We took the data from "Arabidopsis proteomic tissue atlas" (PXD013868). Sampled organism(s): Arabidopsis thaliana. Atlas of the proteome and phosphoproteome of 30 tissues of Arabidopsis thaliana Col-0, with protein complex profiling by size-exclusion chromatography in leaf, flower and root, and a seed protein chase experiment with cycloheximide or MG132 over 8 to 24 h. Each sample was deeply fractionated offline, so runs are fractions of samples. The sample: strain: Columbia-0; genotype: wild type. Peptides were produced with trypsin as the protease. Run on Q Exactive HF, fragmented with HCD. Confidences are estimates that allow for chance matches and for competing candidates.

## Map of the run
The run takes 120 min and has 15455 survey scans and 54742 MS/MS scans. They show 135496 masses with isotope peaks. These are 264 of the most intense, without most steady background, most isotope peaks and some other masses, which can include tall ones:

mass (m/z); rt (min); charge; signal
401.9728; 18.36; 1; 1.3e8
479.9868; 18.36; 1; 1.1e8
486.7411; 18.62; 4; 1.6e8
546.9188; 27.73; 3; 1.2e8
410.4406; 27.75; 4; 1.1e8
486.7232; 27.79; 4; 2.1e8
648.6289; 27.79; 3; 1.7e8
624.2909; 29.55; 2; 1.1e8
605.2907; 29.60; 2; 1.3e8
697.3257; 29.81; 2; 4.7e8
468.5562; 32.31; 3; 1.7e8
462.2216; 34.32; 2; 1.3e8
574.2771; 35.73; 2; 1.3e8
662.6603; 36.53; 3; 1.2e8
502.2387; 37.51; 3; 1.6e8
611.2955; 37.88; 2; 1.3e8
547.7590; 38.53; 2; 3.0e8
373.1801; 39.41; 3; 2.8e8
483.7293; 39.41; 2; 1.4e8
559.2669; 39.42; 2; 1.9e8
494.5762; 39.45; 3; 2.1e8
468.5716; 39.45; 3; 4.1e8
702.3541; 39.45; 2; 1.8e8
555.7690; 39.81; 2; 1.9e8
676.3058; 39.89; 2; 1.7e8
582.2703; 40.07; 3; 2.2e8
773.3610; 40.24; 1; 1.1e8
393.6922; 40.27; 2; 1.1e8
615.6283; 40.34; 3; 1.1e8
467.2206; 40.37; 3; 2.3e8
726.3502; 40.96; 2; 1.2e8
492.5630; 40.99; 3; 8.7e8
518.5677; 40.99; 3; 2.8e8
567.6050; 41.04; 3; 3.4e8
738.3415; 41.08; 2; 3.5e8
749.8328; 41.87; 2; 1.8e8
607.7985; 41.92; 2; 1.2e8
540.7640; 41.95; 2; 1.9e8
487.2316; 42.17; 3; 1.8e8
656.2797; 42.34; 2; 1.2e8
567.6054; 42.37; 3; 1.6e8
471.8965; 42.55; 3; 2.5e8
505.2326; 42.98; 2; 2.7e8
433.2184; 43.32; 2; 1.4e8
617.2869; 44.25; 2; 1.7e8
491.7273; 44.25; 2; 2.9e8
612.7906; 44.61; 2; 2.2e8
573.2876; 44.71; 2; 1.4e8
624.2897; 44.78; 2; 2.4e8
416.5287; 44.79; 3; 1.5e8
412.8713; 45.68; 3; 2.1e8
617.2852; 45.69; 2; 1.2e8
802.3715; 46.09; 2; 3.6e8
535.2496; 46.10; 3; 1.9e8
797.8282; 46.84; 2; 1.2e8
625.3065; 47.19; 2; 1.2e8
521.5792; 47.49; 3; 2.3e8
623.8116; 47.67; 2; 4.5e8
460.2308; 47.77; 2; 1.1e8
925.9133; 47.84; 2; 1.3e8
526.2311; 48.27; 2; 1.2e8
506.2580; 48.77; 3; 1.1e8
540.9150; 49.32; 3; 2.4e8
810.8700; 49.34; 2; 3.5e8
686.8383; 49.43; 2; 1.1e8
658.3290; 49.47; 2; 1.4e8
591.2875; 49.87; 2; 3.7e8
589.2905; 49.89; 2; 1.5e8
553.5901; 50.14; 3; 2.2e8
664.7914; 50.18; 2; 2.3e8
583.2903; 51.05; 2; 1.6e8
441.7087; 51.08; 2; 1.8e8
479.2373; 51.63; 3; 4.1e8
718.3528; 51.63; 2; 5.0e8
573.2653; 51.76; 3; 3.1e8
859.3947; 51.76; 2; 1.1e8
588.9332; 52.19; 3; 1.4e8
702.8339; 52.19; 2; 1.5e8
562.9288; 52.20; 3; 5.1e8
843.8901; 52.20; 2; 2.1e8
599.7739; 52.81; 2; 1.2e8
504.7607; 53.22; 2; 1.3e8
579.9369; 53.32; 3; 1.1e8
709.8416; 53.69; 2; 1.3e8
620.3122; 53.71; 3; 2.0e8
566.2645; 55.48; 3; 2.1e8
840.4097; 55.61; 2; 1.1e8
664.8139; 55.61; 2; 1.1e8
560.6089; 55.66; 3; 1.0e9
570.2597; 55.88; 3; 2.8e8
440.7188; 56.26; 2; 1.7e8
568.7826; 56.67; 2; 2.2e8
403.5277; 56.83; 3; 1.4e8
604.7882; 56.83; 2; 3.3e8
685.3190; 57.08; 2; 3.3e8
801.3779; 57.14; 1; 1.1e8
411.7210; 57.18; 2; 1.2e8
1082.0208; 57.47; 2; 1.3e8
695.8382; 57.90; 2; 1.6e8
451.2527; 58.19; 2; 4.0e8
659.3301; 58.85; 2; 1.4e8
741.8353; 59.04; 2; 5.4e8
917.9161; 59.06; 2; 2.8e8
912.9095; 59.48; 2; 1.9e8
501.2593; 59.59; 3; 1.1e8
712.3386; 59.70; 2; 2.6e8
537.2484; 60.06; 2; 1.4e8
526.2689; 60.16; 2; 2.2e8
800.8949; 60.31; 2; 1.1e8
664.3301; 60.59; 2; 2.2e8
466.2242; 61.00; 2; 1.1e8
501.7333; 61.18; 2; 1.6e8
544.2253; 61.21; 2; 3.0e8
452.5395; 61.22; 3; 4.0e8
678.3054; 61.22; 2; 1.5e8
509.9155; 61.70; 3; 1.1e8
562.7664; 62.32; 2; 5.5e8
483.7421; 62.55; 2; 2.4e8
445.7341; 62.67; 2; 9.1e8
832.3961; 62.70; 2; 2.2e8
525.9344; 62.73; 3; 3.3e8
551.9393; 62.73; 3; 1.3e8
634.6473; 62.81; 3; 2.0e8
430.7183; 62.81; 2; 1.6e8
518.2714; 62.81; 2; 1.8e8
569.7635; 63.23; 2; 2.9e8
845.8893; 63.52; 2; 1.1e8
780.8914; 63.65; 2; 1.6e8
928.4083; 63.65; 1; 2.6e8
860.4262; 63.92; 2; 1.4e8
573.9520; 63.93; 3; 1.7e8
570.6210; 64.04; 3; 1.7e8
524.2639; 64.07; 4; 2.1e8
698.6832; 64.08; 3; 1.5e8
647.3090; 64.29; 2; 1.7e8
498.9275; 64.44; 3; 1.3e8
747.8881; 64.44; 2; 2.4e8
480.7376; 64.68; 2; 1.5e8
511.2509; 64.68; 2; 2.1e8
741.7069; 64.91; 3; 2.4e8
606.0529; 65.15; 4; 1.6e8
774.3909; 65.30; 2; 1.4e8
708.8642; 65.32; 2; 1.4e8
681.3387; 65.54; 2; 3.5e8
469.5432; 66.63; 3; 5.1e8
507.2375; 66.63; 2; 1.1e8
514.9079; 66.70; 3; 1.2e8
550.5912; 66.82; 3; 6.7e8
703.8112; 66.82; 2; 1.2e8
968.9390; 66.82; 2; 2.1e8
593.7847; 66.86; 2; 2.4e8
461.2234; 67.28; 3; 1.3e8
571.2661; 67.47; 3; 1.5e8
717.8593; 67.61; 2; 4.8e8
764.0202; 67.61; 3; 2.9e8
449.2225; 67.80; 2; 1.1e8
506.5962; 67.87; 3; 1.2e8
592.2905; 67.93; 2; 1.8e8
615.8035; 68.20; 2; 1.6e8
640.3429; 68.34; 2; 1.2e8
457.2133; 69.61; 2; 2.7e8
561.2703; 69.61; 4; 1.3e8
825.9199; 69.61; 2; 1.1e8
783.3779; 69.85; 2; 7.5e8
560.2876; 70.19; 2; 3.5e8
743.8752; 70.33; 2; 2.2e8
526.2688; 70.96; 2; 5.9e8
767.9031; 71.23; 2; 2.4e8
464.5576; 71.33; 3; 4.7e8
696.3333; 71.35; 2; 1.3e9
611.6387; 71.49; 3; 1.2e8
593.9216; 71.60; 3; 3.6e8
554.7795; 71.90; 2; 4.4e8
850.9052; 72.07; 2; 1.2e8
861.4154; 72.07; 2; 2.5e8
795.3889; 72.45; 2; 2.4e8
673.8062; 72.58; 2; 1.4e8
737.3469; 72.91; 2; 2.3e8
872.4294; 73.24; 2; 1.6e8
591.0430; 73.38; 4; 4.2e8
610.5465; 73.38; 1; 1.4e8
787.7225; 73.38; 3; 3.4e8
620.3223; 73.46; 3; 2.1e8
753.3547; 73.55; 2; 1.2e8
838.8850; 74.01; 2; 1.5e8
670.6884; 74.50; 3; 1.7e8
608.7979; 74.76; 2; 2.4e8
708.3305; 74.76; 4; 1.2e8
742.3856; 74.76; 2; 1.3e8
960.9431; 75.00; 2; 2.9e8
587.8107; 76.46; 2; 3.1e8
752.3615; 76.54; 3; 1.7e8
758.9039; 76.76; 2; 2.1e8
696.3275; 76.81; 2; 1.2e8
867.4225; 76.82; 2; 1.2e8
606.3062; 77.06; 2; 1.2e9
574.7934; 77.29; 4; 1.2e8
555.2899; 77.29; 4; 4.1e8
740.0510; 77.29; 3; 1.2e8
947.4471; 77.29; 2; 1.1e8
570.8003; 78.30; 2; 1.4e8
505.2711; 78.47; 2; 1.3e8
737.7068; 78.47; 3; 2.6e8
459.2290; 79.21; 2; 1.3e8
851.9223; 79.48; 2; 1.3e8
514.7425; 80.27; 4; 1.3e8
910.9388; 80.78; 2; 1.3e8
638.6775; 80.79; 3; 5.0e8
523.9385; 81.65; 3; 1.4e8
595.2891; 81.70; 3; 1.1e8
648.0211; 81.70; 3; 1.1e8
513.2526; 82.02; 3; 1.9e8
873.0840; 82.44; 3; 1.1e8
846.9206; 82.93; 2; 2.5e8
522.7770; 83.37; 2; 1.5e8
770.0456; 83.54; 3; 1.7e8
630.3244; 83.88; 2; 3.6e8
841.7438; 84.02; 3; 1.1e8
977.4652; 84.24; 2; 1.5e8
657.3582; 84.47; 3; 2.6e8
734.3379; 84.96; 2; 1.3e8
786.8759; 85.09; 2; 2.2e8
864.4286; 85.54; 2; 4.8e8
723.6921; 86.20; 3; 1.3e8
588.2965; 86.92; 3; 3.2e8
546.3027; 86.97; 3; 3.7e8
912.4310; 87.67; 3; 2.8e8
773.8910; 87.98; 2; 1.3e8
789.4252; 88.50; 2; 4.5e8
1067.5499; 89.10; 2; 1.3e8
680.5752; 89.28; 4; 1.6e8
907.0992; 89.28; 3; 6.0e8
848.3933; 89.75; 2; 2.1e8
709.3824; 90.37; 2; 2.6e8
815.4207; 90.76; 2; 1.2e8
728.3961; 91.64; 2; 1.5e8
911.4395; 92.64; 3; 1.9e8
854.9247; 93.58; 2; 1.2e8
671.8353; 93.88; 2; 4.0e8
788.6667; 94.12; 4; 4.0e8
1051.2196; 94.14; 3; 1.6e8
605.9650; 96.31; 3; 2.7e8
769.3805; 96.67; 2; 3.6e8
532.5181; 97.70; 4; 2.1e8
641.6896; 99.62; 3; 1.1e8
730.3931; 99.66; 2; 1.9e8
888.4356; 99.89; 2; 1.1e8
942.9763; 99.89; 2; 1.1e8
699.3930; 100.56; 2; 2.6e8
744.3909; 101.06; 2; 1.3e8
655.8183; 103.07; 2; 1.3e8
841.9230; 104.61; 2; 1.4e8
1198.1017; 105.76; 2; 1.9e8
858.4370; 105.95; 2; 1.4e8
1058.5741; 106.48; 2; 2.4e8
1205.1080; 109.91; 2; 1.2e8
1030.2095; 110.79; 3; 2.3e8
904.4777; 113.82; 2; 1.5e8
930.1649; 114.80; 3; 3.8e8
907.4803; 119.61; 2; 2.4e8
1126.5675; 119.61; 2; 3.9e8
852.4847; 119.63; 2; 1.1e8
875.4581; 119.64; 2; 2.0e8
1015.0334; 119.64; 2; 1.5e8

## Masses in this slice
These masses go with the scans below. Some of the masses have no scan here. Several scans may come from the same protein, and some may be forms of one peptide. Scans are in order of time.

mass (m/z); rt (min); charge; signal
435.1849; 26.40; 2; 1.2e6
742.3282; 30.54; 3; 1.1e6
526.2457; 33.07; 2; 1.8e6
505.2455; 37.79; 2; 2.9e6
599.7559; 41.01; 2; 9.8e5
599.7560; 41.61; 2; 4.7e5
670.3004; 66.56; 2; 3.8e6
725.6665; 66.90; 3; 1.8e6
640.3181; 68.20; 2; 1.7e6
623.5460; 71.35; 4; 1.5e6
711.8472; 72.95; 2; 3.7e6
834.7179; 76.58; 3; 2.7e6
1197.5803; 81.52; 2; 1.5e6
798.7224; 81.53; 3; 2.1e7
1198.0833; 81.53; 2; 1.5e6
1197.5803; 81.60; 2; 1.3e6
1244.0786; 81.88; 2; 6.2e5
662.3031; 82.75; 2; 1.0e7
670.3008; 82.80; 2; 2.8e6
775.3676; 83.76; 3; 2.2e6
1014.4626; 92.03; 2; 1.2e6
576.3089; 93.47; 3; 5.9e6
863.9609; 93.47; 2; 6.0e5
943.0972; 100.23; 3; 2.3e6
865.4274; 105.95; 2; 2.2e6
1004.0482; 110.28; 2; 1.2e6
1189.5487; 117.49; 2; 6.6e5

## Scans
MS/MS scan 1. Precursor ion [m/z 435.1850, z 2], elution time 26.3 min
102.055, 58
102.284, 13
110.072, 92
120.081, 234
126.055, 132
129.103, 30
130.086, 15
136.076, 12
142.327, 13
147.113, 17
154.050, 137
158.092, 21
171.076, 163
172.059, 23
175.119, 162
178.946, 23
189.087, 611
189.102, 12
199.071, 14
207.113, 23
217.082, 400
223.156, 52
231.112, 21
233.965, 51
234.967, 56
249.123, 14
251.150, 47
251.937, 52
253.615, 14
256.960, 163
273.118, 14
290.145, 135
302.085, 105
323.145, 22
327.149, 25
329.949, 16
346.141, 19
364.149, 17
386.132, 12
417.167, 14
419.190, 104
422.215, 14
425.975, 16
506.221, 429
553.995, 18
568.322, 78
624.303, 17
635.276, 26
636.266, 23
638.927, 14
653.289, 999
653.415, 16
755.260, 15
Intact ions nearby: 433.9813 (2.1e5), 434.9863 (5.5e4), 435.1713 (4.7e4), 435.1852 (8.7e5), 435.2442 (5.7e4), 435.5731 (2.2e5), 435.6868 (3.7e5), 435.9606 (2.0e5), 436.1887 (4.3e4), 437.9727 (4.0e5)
Interpretation: SEFSEDR
Estimated confidence: 80%
Source protein: Dihydropyrimidine dehydrogenase (NADP(+)), chloroplastic (PYD1, Q9LVI9), if the peptide is right
Matched peaks: 102.055 is imm E; 120.081 is imm F; 158.092 is y1-NH3; 175.119 is y1; 189.087 is a2; 199.071 is b2-H2O; 217.082 is b2; 253.615 is y4^2+; 273.118 is y2-NH3; 290.145 is y2; 327.149 is y5^2+; 346.141 is b3-H2O; 364.149 is b3; 419.190 is y3; 506.221 is y4; 635.276 is y5-H2O; 636.266 is y5-NH3; 653.289 is y5

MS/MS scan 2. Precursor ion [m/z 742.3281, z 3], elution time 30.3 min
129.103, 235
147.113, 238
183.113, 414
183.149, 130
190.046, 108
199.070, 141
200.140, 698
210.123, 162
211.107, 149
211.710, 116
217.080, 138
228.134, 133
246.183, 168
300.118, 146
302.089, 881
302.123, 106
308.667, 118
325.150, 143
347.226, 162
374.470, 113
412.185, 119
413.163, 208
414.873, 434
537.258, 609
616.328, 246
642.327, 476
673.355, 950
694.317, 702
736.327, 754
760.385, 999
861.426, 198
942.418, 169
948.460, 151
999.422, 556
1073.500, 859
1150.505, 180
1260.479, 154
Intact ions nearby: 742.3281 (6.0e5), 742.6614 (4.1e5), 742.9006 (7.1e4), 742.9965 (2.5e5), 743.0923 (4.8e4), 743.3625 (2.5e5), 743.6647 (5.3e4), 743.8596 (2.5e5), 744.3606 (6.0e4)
Interpretation: QVDSEDGKTDSDSTSGPGDSLK
Estimated confidence: 90%
Source protein: Rab-GAP TBC domain-containing protein (At5g57210, A0A178U9M5)
Matched peaks: 129.103 is y1-H2O; 147.113 is y1; 199.070 is internal SE-H2O; 200.140 is a2; 210.123 is b2-H2O; 211.107 is b2-NH3; 217.080 is internal SE; 228.134 is b2; 308.667 is y6^2+; 325.150 is b3-H2O; 347.226 is y3; 412.185 is b4-H2O; 413.163 is b4-NH3; 616.328 is y6; 673.355 is y7; 736.327 is prec-H2O^3+; 760.385 is y8; 861.426 is y9; 942.418 is b9-H2O; 948.460 is y10; 999.422 is y20^2+; 1150.505 is y12; 1260.479 is b12-NH3

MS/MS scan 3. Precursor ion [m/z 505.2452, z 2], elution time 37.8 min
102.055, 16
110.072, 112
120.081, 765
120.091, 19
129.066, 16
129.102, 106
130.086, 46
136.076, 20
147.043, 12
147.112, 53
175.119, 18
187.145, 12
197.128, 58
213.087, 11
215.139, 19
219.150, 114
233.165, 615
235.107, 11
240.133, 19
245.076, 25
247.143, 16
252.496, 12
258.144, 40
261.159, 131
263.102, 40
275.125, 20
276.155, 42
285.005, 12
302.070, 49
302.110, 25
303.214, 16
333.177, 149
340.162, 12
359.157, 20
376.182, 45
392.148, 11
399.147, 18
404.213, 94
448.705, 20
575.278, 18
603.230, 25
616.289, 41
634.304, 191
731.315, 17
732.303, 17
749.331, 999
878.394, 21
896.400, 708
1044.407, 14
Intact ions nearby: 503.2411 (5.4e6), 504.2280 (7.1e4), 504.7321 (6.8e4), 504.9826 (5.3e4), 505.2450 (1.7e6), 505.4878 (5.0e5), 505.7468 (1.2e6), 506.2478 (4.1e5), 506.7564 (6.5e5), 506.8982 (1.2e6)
Interpretation: IFDETAGEK
Estimated confidence: 99%
Source protein: T23E18.18 (Q9SGQ9)
Matched peaks: 102.055 is imm E; 120.081 is imm F; 129.066 is internal AG; 129.102 is y1-H2O; 130.086 is y1-NH3; 147.112 is y1; 233.165 is a2; 235.107 is internal FD-CO; 245.076 is internal DE; 258.144 is y2-H2O; 261.159 is b2; 263.102 is internal FD; 276.155 is y2; 333.177 is y3; 359.157 is internal ETAG; 376.182 is b3; 392.148 is internal FDE; 404.213 is y4; 448.705 is y8^2+; 616.289 is y6-H2O; 634.304 is y6; 731.315 is y7-H2O; 732.303 is y7-NH3; 749.331 is y7; 878.394 is y8-H2O; 896.400 is y8

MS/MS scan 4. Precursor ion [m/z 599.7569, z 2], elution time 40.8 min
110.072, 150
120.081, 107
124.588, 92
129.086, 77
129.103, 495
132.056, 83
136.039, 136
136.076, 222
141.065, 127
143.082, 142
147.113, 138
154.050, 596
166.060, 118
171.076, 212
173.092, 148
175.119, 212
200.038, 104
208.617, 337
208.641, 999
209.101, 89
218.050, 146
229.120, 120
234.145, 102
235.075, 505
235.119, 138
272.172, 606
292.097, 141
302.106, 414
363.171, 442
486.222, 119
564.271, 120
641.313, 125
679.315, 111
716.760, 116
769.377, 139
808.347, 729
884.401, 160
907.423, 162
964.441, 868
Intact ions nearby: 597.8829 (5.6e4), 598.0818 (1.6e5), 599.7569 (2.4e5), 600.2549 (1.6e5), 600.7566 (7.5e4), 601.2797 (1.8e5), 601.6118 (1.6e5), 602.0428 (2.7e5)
Interpretation: SM[Oxidation]GVEDYEPR
Estimated confidence: 99%
Source protein: Transcription initiation factor TFIID subunit 9 (TAF9, Q9SYH2)
Matched peaks: 136.076 is imm Y; 171.076 is b2-CH4SO; 175.119 is y1; 235.075 is b2; 272.172 is y2; 292.097 is b3; 808.347 is y6; 907.423 is y7; 964.441 is y8

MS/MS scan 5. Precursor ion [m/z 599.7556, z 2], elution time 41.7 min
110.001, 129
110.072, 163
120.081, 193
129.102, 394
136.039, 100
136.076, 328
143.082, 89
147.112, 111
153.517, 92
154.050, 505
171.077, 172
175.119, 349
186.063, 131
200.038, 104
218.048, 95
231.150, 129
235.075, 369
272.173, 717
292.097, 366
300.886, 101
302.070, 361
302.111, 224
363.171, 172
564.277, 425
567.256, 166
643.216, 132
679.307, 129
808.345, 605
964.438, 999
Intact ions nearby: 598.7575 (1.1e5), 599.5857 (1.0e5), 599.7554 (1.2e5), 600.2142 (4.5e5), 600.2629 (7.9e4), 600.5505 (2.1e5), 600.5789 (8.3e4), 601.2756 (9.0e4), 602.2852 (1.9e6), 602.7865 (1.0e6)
The same precursor as scan 4. Shared peaks include scan 4's b2, b3, y1, y2, y6 and y8.
Interpretation: SM[Oxidation]GVEDYEPR
Estimated confidence: 99%
Source protein: Transcription initiation factor TFIID subunit 9 (TAF9, Q9SYH2)
Matched peaks: 136.076 is imm Y; 171.077 is b2-CH4SO; 175.119 is y1; 235.075 is b2; 272.173 is y2; 292.097 is b3; 564.277 is y4; 679.307 is y5; 808.345 is y6; 964.438 is y8

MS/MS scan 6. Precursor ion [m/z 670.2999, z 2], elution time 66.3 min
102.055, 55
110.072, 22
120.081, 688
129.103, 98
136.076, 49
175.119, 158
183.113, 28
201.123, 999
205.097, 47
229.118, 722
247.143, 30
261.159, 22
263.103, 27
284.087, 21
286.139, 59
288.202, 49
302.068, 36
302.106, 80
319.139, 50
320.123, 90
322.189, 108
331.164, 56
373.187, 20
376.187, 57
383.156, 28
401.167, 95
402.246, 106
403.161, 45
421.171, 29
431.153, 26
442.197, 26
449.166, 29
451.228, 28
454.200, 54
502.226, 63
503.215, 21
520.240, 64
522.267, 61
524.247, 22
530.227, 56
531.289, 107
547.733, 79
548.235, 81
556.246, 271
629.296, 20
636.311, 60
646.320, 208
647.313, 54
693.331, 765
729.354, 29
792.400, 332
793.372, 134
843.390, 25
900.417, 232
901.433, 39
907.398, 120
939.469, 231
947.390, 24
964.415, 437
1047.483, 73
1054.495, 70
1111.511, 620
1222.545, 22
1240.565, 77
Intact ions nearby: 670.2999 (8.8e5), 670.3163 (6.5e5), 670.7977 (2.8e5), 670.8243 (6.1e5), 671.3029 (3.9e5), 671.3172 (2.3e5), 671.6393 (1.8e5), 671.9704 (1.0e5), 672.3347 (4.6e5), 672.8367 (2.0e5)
Interpretation: DLFGNM[Oxidation]DENIR
Estimated confidence: 99%
Source protein: UDP-glycosyltransferase 91C1 (UGT91C1, Q9LTA3)
Matched peaks: 102.055 is imm E; 120.081 is imm F; 175.119 is y1; 201.123 is a2; 205.097 is internal FG; 229.118 is b2; 261.159 is internal LF; 288.202 is y2; 319.139 is internal FGN; 376.187 is b3; 402.246 is y3; 454.200 is y7^2+; 524.247 is y9-CH4SO^2+; 530.227 is b5-NH3; 531.289 is y4; 547.733 is y9-NH3^2+; 556.246 is y9^2+; 629.296 is y5-NH3; 646.320 is y5; 729.354 is y6-CH4SO; 900.417 is y8-CH4SO; 907.398 is y7; 947.390 is y8-NH3; 964.415 is y8; 1047.483 is y9-CH4SO
Likely co-fragmented peptide: VEGDFVGNAEFR, charge 2, m/z 670.32; its peaks: 286.139 is b3; 322.189 is y2; 401.167 is b4; 451.228 is y3; 522.267 is y4; 548.235 is b5; 636.311 is y5; 693.331 is y6; 792.400 is y7; 939.469 is y8; 1054.495 is y9; 1111.511 is y10; 1240.565 is y11

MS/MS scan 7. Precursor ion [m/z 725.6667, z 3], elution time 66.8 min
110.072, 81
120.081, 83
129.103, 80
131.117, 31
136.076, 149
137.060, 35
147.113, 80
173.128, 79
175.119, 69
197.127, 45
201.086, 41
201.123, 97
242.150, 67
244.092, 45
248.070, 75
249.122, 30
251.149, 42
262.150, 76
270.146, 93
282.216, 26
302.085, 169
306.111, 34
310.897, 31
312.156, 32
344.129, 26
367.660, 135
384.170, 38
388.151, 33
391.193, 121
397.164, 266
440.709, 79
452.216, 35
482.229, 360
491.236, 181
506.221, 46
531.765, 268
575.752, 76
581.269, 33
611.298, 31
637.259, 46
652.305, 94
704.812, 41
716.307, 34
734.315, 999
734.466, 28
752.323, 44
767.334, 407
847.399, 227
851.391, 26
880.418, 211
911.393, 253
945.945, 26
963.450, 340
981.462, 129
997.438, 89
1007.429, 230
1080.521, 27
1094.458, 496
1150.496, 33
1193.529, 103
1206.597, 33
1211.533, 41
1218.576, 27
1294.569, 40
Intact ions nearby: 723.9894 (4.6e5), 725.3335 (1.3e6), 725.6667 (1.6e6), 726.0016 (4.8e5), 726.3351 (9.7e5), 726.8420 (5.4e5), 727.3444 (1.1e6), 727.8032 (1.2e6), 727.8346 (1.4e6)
Interpretation: HIESNADITVSC[Carbamidomethyl]LPMDESR via the M+1 peak
Estimated confidence: 99%
Source protein: Glucose-1-phosphate adenylyltransferase large subunit 2, chloroplastic (APL2, P55230)
Matched peaks: 110.072 is imm H; 173.128 is internal TV-CO; 175.119 is y1; 201.123 is internal TV; 248.070 is internal SC[Carbamidomethyl]; 251.149 is b2; 262.150 is y2; 344.129 is internal PMD; 367.660 is y6^2+; 384.170 is b7^2+; 391.193 is y3; 440.709 is b8^2+; 482.229 is b9-H2O^2+; 491.236 is b9^2+; 506.221 is y4; 531.765 is b10-H2O^2+; 581.269 is b5; 637.259 is y5; 652.305 is b6; 716.307 is y6-H2O; 734.315 is y6; 767.334 is b7; 847.399 is y7; 880.418 is b8; 963.450 is b9-H2O; 981.462 is b9; 1007.429 is y8; 1080.521 is b10; 1094.458 is y9; 1193.529 is y10; 1294.569 is y11

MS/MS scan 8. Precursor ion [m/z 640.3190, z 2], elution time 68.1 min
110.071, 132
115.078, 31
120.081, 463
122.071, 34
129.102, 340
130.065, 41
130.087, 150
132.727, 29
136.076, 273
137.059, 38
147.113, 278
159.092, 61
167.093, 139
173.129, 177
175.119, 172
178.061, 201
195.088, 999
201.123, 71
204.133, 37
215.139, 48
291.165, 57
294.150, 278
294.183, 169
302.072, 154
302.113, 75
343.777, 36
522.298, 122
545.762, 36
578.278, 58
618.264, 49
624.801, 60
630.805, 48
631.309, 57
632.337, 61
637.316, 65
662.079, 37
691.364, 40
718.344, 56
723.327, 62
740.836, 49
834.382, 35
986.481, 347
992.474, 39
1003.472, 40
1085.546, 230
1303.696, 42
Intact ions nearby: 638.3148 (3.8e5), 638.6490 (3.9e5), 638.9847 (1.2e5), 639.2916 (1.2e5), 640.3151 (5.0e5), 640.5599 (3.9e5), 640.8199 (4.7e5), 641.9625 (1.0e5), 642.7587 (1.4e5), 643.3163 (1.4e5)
Interpretation: GHVSYVDLDFK
Estimated confidence: 99%
Source protein: Putative metallophosphoesterase At3g03305 (At3g03305, Q0WVZ1)
Matched peaks: 110.071 is imm H; 120.081 is imm F; 129.102 is y1-H2O; 130.087 is y1-NH3; 136.076 is imm Y; 147.113 is y1; 167.093 is a2; 195.088 is b2; 294.183 is y2; 522.298 is y4; 631.309 is prec-H2O^2+; 637.316 is y5; 986.481 is y8; 1085.546 is y9

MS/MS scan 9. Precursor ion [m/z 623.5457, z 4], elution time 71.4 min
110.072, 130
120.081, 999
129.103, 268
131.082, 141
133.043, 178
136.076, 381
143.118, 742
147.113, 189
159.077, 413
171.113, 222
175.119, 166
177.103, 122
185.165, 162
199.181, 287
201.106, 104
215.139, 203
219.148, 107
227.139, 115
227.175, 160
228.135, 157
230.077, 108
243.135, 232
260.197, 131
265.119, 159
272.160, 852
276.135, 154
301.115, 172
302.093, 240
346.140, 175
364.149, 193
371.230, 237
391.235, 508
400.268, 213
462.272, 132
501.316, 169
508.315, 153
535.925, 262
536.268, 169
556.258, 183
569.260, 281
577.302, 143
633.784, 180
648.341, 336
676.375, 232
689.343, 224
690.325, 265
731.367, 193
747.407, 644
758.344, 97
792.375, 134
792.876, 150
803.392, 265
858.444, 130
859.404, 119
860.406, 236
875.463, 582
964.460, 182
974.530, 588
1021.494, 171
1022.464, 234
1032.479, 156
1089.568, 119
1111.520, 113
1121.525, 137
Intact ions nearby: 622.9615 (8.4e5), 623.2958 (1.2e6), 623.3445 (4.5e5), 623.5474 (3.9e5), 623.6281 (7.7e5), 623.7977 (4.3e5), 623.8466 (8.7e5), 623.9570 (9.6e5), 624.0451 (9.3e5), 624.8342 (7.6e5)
Interpretation: KYIN[Deamidated]GVAC[Carbamidomethyl]GFLEYNEDDTPKR via the M+1 peak
Estimated confidence: 90%
Source protein: NEDD8-activating enzyme E1 catalytic subunit (ECR1, O65041)
Matched peaks: 120.081 is imm F; 133.043 is imm C(cam); 136.076 is imm Y; 175.119 is y1; 228.135 is internal GVA; 400.268 is y3; 501.316 is y4; 556.258 is b10^2+; 569.260 is y9^2+; 577.302 is b5; 633.784 is y10^2+; 676.375 is b6; 690.325 is y11^2+; 731.367 is y6; 747.407 is b7; 792.375 is y13^2+; 792.876 is y13^2+ isotope; 860.406 is y7; 964.460 is b9; 1111.520 is b10

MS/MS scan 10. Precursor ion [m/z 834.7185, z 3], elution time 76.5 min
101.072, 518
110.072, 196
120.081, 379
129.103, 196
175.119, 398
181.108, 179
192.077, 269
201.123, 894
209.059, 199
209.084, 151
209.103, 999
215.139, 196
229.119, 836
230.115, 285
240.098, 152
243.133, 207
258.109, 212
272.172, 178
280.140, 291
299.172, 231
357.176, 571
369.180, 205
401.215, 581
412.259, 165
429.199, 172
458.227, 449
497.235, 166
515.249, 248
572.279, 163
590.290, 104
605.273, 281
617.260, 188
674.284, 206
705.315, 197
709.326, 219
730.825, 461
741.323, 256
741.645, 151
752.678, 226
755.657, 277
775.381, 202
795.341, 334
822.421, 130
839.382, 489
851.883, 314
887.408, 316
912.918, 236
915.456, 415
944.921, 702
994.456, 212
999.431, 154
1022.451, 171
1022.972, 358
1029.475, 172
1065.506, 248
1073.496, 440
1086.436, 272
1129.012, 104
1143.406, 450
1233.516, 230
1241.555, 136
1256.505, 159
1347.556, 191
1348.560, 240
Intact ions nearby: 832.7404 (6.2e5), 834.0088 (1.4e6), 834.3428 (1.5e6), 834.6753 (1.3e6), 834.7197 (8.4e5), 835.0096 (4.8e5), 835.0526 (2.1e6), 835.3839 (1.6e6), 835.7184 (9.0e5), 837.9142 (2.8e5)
Interpretation: VEQTGVDALEINFSC[Carbamidomethyl]PHGM[Oxidation]PER
Estimated confidence: 99%
Source protein: Dihydropyrimidine dehydrogenase (NADP(+)), chloroplastic (PYD1, Q9LVI9)
Matched peaks: 101.072 is imm Q; 110.072 is imm H; 120.081 is imm F; 175.119 is y1; 201.123 is a2; 215.139 is internal LE-CO; 229.119 is b2; 230.115 is internal QT; 240.098 is internal EQ-H2O; 243.133 is internal LE; 258.109 is internal EQ; 357.176 is b3; 401.215 is y3; 429.199 is internal DALE; 458.227 is b4; 497.235 is b5-H2O; 515.249 is b5; 605.273 is y5; 617.260 is y10^2+; 674.284 is y11^2+; 730.825 is y12^2+; 775.381 is y7-CH4SO; 795.341 is y13^2+; 839.382 is y7; 851.883 is y14^2+; 887.408 is y15^2+; 912.918 is y16-CH4SO^2+; 944.921 is y16^2+; 994.456 is y17^2+; 999.431 is y8; 1022.451 is y9-CH4SO; 1022.972 is y18^2+; 1073.496 is y19^2+; 1086.436 is y9; 1129.012 is y20-NH3^2+; 1233.516 is y10; 1347.556 is y11; 1348.560 is y11 isotope

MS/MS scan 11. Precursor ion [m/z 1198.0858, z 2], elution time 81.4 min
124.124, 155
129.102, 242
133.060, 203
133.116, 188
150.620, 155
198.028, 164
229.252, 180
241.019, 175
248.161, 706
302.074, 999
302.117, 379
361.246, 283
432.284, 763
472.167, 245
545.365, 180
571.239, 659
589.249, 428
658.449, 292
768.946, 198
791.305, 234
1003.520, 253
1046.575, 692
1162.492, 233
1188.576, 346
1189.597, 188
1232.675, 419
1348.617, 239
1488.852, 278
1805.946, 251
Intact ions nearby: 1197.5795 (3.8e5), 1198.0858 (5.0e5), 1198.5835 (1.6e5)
Interpretation: GSEDTVSDDKQSVSADDLLALTK via the M+1 peak
Estimated confidence: 99%
Source protein: Exocyst complex component SEC5A (SEC5A, Q8S3U9)
Matched peaks: 129.102 is y1-H2O; 248.161 is y2; 361.246 is y3; 432.284 is y4; 472.167 is b5-H2O; 545.365 is y5; 571.239 is b6-H2O; 589.249 is b6; 658.449 is y6; 791.305 is b8; 1003.520 is y19^2+; 1046.575 is y10; 1162.492 is b11; 1188.576 is prec-H2O^2+; 1232.675 is y12; 1488.852 is y14

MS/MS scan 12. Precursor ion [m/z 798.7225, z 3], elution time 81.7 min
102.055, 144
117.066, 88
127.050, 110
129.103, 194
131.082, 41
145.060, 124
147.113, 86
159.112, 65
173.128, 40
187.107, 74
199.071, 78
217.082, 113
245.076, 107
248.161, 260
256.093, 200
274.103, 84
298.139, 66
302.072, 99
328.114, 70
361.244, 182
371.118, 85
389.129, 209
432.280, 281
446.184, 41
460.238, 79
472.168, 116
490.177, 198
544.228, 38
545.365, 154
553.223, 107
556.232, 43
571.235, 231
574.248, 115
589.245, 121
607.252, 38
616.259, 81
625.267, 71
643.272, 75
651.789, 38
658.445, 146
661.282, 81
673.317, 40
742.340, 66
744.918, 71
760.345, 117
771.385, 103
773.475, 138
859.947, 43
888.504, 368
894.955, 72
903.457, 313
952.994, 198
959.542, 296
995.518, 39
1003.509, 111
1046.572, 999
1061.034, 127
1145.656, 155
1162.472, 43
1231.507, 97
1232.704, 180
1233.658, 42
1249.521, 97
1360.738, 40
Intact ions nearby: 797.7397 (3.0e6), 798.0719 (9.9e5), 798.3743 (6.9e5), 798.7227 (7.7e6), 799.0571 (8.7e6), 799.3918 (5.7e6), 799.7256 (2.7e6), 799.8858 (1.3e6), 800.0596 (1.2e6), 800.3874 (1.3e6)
Interpretation: GSEDTVSDDKQSVSADDLLALTK
Estimated confidence: 99%
Source protein: Exocyst complex component SEC5A (SEC5A, Q8S3U9)
Matched peaks: 102.055 is imm E; 117.066 is a2; 127.050 is b2-H2O; 129.103 is y1-H2O; 145.060 is b2; 147.113 is y1; 159.112 is internal VS-CO; 187.107 is internal VS; 199.071 is internal SE-H2O; 217.082 is internal SE; 245.076 is internal ED; 248.161 is y2; 256.093 is b3-H2O; 274.103 is b3; 361.244 is y3; 371.118 is b4-H2O; 389.129 is b4; 432.280 is y4; 446.184 is internal SDDK; 472.168 is b5-H2O; 490.177 is b5; 545.365 is y5; 571.235 is b6-H2O; 589.245 is b6; 616.259 is b12-H2O^2+; 625.267 is b12^2+; 658.445 is y6; 744.918 is y14^2+; 773.475 is y7; 859.947 is y16^2+; 888.504 is y8; 894.955 is y17-NH3^2+; 903.457 is y17^2+; 952.994 is y18^2+; 959.542 is y9; 1003.509 is y19^2+; 1046.572 is y10; 1061.034 is y20^2+; 1162.472 is b11; 1231.507 is b12-H2O; 1249.521 is b12; 1360.738 is y13

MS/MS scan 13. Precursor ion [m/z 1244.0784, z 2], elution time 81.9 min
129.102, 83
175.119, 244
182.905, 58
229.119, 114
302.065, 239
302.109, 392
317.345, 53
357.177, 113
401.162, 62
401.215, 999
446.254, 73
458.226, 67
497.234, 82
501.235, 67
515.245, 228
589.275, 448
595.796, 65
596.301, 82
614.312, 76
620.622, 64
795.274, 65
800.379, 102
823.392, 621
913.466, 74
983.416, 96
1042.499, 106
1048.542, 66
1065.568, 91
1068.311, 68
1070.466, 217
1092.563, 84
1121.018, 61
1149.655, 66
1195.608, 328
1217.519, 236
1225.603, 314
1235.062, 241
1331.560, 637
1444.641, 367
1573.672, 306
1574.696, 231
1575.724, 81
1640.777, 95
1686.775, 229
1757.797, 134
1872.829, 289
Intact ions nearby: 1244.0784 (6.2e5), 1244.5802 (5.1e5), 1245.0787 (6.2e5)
Interpretation: VEQTGVDALEINFSC[Carbamidomethyl]PHGMPER via the M+1 peak
Estimated confidence: 99%
Source protein: Dihydropyrimidine dehydrogenase (NADP(+)), chloroplastic (PYD1, Q9LVI9)
Matched peaks: 175.119 is y1; 229.119 is b2; 357.177 is b3; 401.215 is y3; 458.226 is b4; 497.234 is b5-H2O; 515.245 is b5; 589.275 is y5; 596.301 is b6-H2O; 614.312 is b6; 800.379 is b8; 823.392 is y7; 913.466 is b9; 983.416 is y8; 1042.499 is b10; 1070.466 is y9; 1121.018 is y20-NH3^2+; 1217.519 is y10; 1235.062 is prec-NH3^2+; 1331.560 is y11; 1444.641 is y12; 1573.672 is y13; 1686.775 is y14; 1757.797 is y15; 1872.829 is y16

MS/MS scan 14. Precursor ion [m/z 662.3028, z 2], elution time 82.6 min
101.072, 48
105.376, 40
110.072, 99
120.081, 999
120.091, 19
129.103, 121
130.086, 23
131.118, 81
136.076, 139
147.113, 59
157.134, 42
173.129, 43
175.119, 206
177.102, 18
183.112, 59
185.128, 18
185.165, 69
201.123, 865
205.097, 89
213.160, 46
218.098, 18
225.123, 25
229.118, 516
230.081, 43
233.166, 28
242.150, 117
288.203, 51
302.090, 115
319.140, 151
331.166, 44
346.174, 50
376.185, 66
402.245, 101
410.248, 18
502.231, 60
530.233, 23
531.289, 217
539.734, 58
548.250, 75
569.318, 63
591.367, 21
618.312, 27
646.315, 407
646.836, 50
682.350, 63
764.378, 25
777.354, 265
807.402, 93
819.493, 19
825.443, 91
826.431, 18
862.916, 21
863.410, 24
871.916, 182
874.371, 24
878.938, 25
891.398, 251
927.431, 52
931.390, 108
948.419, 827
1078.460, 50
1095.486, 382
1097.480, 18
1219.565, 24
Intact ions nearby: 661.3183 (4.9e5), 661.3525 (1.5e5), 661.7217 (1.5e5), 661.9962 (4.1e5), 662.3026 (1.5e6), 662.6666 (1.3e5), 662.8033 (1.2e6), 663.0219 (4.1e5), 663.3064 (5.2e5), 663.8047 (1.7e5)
Compared with scan 6, the neutral mass is about 15.99 Da lighter. Recurring here: scan 6's b2, b3, y1, y2, y3, y4 and y5. Moved by the same mass, divided by the ion's charge: that scan's y7 to 891.398, y8 to 948.419, y9^2+ to 548.250.
Interpretation: DLFGNMDENIR
Estimated confidence: 99%
Source protein: UDP-glycosyltransferase 91C1 (UGT91C1, Q9LTA3)
Matched peaks: 120.081 is imm F; 175.119 is y1; 177.102 is internal FG-CO; 201.123 is a2; 205.097 is internal FG; 229.118 is b2; 288.203 is y2; 319.140 is internal FGN; 376.185 is b3; 402.245 is y3; 531.289 is y4; 539.734 is y9-NH3^2+; 548.250 is y9^2+; 646.315 is y5; 777.354 is y6; 874.371 is y7-NH3; 891.398 is y7; 931.390 is y8-NH3; 948.419 is y8; 1078.460 is y9-NH3; 1095.486 is y9

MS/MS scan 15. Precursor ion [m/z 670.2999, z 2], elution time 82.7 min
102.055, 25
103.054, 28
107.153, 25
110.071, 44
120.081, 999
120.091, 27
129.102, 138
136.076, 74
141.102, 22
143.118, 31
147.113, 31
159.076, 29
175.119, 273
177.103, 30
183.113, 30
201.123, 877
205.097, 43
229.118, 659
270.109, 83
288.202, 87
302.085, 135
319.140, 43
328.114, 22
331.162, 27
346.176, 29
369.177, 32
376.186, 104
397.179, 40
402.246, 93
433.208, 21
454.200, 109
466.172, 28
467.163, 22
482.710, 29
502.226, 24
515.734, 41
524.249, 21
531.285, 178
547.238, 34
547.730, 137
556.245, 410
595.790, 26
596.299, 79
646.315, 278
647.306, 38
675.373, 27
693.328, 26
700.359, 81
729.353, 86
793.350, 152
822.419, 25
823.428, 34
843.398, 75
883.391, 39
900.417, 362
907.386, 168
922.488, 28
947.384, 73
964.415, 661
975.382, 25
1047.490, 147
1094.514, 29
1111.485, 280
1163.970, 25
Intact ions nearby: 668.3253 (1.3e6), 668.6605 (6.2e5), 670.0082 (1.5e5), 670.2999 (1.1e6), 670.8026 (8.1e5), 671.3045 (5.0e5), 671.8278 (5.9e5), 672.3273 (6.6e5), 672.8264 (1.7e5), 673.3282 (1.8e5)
Same precursor as scan 6, but 16 min later. Shared peaks include scan 6's y2, y3, y4, y5, y7, y7^2+, y8 and y9^2+.
Interpretation: DLFGNM[Oxidation]DENIR
Estimated confidence: 99%
Source protein: UDP-glycosyltransferase 91C1 (UGT91C1, Q9LTA3)
Matched peaks: 102.055 is imm E; 120.081 is imm F; 175.119 is y1; 177.103 is internal FG-CO; 201.123 is a2; 205.097 is internal FG; 229.118 is b2; 288.202 is y2; 319.140 is internal FGN; 376.186 is b3; 397.179 is y6^2+; 402.246 is y3; 433.208 is b4; 454.200 is y7^2+; 466.172 is internal FGNM[Oxidation]; 482.710 is y8^2+; 524.249 is y9-CH4SO^2+; 531.285 is y4; 547.238 is y9-H2O^2+; 547.730 is y9-NH3^2+; 556.245 is y9^2+; 646.315 is y5; 729.353 is y6-CH4SO; 793.350 is y6; 843.398 is y7-CH4SO; 900.417 is y8-CH4SO; 907.386 is y7; 947.384 is y8-NH3; 964.415 is y8; 1047.490 is y9-CH4SO; 1111.485 is y9

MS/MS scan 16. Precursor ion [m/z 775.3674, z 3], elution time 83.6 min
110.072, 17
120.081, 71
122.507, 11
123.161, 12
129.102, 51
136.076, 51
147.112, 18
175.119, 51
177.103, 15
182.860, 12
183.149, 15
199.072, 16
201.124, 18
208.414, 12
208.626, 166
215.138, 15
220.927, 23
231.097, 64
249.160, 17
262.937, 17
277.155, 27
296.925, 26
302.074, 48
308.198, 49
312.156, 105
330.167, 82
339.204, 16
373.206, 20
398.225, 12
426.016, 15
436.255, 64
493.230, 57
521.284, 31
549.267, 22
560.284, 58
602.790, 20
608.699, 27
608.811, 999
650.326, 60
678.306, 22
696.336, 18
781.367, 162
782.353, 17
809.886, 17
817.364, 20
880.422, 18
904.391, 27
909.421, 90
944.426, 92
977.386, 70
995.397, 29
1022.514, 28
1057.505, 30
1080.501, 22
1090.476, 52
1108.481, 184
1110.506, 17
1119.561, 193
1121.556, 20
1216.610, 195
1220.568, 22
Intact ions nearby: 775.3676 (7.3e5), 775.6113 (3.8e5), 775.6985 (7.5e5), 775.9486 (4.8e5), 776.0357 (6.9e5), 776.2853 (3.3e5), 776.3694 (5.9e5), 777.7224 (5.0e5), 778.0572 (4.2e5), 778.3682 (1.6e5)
Interpretation: GFSKEEDDSLPPLQMEFQAR
Estimated confidence: 99%
Source protein: Myb-like domain-containing protein (C24_LOCUS24835, A0A5S9YE81)
Matched peaks: 120.081 is imm F; 175.119 is y1; 177.103 is a2; 201.124 is internal SL; 308.198 is internal LPP; 339.204 is internal PLQ; 436.255 is internal PPLQ; 521.284 is y4; 549.267 is b5; 560.284 is y9^2+; 608.811 is y10^2+; 650.326 is y5; 678.306 is b6; 696.336 is internal PPLQME; 781.367 is y6; 909.421 is y7; 944.426 is y16-NH3^2+; 977.386 is b9-H2O; 995.397 is b9; 1022.514 is y8; 1090.476 is b10-H2O; 1108.481 is b10; 1119.561 is y9; 1216.610 is y10

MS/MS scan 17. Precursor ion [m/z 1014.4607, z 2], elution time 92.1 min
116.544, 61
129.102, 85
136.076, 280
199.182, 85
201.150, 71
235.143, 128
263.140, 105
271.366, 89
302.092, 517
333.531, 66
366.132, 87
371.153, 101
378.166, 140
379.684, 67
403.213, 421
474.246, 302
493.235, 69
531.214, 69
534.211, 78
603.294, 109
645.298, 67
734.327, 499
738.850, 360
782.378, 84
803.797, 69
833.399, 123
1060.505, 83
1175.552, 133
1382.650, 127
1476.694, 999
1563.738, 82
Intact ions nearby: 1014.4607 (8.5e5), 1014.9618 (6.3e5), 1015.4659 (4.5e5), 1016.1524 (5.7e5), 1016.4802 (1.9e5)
Interpretation: VYDSSPGFDNLVMEAPMR
Estimated confidence: 99%
Source protein: Putative metallophosphoesterase At3g03305 (At3g03305, Q0WVZ1)
Matched peaks: 136.076 is imm Y; 235.143 is a2; 263.140 is b2; 378.166 is b3; 403.213 is y3; 474.246 is y4; 534.211 is b5-H2O; 603.294 is y5; 734.327 is y6; 738.850 is y13^2+; 782.378 is y14^2+; 833.399 is y7; 1175.552 is y10; 1476.694 is y13; 1563.738 is y14

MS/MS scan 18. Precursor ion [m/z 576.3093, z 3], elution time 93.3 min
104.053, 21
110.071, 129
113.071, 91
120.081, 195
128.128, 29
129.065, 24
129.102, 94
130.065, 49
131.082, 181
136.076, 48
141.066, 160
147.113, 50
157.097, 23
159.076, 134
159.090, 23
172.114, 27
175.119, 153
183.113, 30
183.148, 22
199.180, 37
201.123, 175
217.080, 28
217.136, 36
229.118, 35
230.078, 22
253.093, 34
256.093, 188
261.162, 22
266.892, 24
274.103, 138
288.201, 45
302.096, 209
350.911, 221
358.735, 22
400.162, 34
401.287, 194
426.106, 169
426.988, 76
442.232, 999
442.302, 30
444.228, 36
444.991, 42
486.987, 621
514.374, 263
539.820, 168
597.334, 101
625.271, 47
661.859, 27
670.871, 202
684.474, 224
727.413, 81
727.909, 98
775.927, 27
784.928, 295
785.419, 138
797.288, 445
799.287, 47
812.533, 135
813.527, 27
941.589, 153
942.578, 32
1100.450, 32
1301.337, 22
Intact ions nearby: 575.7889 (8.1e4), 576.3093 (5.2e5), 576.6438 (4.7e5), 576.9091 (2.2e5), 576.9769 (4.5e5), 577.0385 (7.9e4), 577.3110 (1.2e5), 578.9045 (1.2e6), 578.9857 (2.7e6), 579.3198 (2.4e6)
Interpretation: GTDIFDHEQGLILLR
Estimated confidence: 99%
Source protein: U-box domain-containing protein 41 (PUB41, Q0WUF6)
Matched peaks: 110.071 is imm H; 120.081 is imm F; 131.082 is a2; 141.066 is b2-H2O; 159.076 is b2; 175.119 is y1; 201.123 is internal DI-CO; 217.080 is internal TD; 229.118 is internal DI; 253.093 is internal DH; 256.093 is b3-H2O; 274.103 is b3; 288.201 is y2; 400.162 is internal FDH; 401.287 is y3; 514.374 is y4; 539.820 is y9^2+; 597.334 is y10^2+; 661.859 is y11-H2O^2+; 670.871 is y11^2+; 684.474 is y6; 727.413 is y12^2+; 727.909 is y12^2+ isotope; 775.927 is y13-H2O^2+; 784.928 is y13^2+; 812.533 is y7; 941.589 is y8; 1100.450 is b10

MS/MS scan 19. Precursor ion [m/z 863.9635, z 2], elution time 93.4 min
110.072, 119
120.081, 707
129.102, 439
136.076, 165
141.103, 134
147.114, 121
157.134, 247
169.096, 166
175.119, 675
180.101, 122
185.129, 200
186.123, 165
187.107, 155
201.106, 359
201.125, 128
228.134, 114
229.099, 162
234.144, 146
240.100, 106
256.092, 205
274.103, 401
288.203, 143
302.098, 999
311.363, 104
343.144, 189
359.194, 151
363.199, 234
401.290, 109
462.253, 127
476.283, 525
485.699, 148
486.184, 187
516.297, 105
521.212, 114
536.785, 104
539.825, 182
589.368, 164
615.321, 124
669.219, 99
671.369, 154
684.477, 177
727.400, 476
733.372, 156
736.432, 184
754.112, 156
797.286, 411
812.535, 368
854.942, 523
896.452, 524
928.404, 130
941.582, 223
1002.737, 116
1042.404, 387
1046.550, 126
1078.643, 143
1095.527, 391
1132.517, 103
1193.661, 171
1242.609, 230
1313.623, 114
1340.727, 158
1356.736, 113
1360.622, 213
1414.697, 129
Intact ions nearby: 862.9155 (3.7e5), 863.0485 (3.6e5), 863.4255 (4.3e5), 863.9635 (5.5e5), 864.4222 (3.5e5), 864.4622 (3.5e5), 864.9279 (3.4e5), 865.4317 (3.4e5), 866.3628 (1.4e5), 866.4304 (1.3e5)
Same neutral mass as scan 18, at another charge and at about the same time. Shared peaks include scan 18's y1, y2, y3, y6, y7, y8, y9^2+ and y12^2+.
Interpretation: GTDIFDHEQGLILLR
Estimated confidence: 99%
Source protein: U-box domain-containing protein 41 (PUB41, Q0WUF6)
Matched peaks: 110.072 is imm H; 120.081 is imm F; 175.119 is y1; 256.092 is b3-H2O; 274.103 is b3; 288.203 is y2; 401.290 is y3; 539.825 is y9^2+; 684.477 is y6; 727.400 is y12^2+; 812.535 is y7; 854.942 is prec-H2O^2+; 941.582 is y8; 1078.643 is y9; 1193.661 is y10; 1340.727 is y11

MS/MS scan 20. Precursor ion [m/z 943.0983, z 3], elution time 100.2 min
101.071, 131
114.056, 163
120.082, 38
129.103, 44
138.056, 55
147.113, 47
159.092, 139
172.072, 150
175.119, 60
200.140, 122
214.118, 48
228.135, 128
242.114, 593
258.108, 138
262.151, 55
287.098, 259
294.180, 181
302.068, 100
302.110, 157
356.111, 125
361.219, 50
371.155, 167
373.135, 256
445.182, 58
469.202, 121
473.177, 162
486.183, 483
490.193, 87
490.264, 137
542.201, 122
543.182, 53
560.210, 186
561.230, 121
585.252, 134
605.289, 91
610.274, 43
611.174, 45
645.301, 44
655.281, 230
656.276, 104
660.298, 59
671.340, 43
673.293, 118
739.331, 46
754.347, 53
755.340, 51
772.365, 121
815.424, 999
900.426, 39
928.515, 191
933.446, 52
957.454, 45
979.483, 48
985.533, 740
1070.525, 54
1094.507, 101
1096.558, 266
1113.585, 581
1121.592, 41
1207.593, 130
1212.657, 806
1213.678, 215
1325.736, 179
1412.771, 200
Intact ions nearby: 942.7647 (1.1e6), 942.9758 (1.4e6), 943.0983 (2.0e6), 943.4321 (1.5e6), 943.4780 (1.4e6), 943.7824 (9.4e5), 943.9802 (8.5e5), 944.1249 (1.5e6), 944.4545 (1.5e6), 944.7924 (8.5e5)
Interpretation: unknown
Seems to contain ions of: NGDWSIVQGLPIDEVSR, charge 2, m/z 942.98; its peaks: 172.072 is b2; 175.119 is y1; 262.151 is y2; 287.098 is b3; 361.219 is y3; 473.177 is b4; 490.264 is y4; 560.210 is b5; 605.289 is y5; 673.293 is b6; 772.365 is b7; 815.424 is y7; 900.426 is b8; 928.515 is y8; 985.533 is y9; 1070.525 is b10; 1113.585 is y10; 1212.657 is y11; 1325.736 is y12; 1412.771 is y13

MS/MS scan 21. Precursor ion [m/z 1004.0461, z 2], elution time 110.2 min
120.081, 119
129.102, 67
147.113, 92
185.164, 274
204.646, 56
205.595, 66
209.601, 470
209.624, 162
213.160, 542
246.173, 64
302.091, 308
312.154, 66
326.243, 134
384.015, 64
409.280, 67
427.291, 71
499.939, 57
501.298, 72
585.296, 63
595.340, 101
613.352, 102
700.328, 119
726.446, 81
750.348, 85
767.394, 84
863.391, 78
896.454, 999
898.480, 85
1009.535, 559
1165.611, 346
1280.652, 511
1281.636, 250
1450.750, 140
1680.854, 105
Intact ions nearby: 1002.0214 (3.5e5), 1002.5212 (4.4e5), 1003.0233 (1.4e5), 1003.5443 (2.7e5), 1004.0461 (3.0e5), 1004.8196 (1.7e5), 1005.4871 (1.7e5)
Interpretation: VILTEGIDGVLPVDYFQK via the M+1 peak
Estimated confidence: 99%
Source protein: 2'-phosphotransferase (EMB1067, F4IW51)
Matched peaks: 120.081 is imm F; 129.102 is y1-H2O; 147.113 is y1; 185.164 is a2; 213.160 is b2; 312.154 is internal PVD; 326.243 is b3; 409.280 is b4-H2O; 427.291 is b4; 585.296 is y4; 595.340 is b6-H2O; 613.352 is b6; 700.328 is y5; 726.446 is b7; 750.348 is internal PVDYFQ; 896.454 is y7; 898.480 is b9; 1009.535 is y8; 1165.611 is y10; 1280.652 is y11; 1450.750 is y13; 1680.854 is y15

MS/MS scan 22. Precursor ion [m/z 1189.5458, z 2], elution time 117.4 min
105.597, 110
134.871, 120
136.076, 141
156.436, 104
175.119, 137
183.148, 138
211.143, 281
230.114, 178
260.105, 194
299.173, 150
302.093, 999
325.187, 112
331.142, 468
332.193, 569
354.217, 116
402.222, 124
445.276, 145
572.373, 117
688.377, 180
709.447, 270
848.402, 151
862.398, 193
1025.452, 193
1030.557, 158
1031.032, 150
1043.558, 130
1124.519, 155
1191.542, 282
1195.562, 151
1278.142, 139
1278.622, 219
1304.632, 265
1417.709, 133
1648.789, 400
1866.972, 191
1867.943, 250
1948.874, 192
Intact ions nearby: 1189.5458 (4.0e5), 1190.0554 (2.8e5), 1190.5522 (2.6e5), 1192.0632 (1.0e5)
Interpretation: MGAAVGQDC[Carbamidomethyl]ALLDEVC[Carbamidomethyl]GWINAK
Estimated confidence: 99%
Source protein: Dihydropyrimidine dehydrogenase (NADP(+)), chloroplastic (PYD1, Q9LVI9)
Matched peaks: 260.105 is b3; 331.142 is b4; 332.193 is y3; 445.276 is y4; 688.377 is y6; 848.402 is y7; 1191.542 is y10; 1304.632 is y11; 1417.709 is y12; 1648.789 is y14; 1948.874 is y17

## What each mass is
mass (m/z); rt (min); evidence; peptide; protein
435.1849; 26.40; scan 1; SEFSEDR (uncertain); PYD1, if the peptide is right
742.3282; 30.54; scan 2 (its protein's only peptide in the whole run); QVDSEDGKTDSDSTSGPGDSLK; Rab-GAP TBC domain-containing protein (A0A178U9M5) (rests on one peptide)
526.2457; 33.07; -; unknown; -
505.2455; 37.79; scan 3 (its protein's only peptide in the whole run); IFDETAGEK; T23E18.18 (Q9SGQ9) (rests on one peptide)
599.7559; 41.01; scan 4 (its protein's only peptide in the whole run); SM[Oxidation]GVEDYEPR; TAF9 (rests on one peptide)
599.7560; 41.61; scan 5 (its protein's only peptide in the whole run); SM[Oxidation]GVEDYEPR; TAF9 (rests on one peptide)
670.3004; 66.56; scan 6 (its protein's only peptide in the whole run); DLFGNM[Oxidation]DENIR; UGT91C1 (rests on one peptide)
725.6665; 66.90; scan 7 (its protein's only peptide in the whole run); HIESNADITVSC[Carbamidomethyl]LPMDESR via the M+1 peak; APL2 (rests on one peptide)
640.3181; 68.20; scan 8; GHVSYVDLDFK; At3g03305
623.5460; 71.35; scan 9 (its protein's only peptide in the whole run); KYIN[Deamidated]GVAC[Carbamidomethyl]GFLEYNEDDTPKR via the M+1 peak; ECR1 (rests on one peptide)
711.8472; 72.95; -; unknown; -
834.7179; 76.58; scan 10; VEQTGVDALEINFSC[Carbamidomethyl]PHGM[Oxidation]PER; PYD1
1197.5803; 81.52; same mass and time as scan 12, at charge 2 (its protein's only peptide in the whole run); GSEDTVSDDKQSVSADDLLALTK; SEC5A (rests on one peptide)
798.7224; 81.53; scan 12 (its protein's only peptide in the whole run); GSEDTVSDDKQSVSADDLLALTK; SEC5A (rests on one peptide)
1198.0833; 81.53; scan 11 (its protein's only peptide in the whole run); GSEDTVSDDKQSVSADDLLALTK via the M+1 peak; SEC5A (rests on one peptide)
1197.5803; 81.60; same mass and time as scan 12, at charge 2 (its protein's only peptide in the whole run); GSEDTVSDDKQSVSADDLLALTK; SEC5A (rests on one peptide)
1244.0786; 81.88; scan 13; VEQTGVDALEINFSC[Carbamidomethyl]PHGMPER via the M+1 peak; PYD1
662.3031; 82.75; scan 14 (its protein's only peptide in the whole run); DLFGNMDENIR; UGT91C1 (rests on one peptide)
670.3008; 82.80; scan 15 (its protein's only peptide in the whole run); DLFGNM[Oxidation]DENIR; UGT91C1 (rests on one peptide)
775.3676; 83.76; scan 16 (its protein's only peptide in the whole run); GFSKEEDDSLPPLQMEFQAR; Myb-like domain-containing protein (A0A5S9YE81) (rests on one peptide)
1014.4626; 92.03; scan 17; VYDSSPGFDNLVMEAPMR; At3g03305
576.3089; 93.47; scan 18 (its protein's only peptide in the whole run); GTDIFDHEQGLILLR; PUB41 (rests on one peptide)
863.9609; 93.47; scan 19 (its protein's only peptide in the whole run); GTDIFDHEQGLILLR; PUB41 (rests on one peptide)
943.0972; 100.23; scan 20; unknown; -
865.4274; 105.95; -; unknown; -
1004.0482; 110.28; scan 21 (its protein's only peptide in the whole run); VILTEGIDGVLPVDYFQK via the M+1 peak; 2'-phosphotransferase (F4IW51) (rests on one peptide)
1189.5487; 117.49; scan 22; MGAAVGQDC[Carbamidomethyl]ALLDEVC[Carbamidomethyl]GWINAK; PYD1

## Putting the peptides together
- Scans 8 and 17: 2 peptides of Putative metallophosphoesterase At3g03305 (At3g03305, Q0WVZ1). These scans cover residues 347-357 and 415-432 of its 743 residues.
- Scans 10, 13 and 22: 2 peptides of Dihydropyrimidine dehydrogenase (NADP(+)), chloroplastic (PYD1, Q9LVI9). These scans cover residues 177-198 and 200-221 of its 426 residues. Scan 1 may belong here too.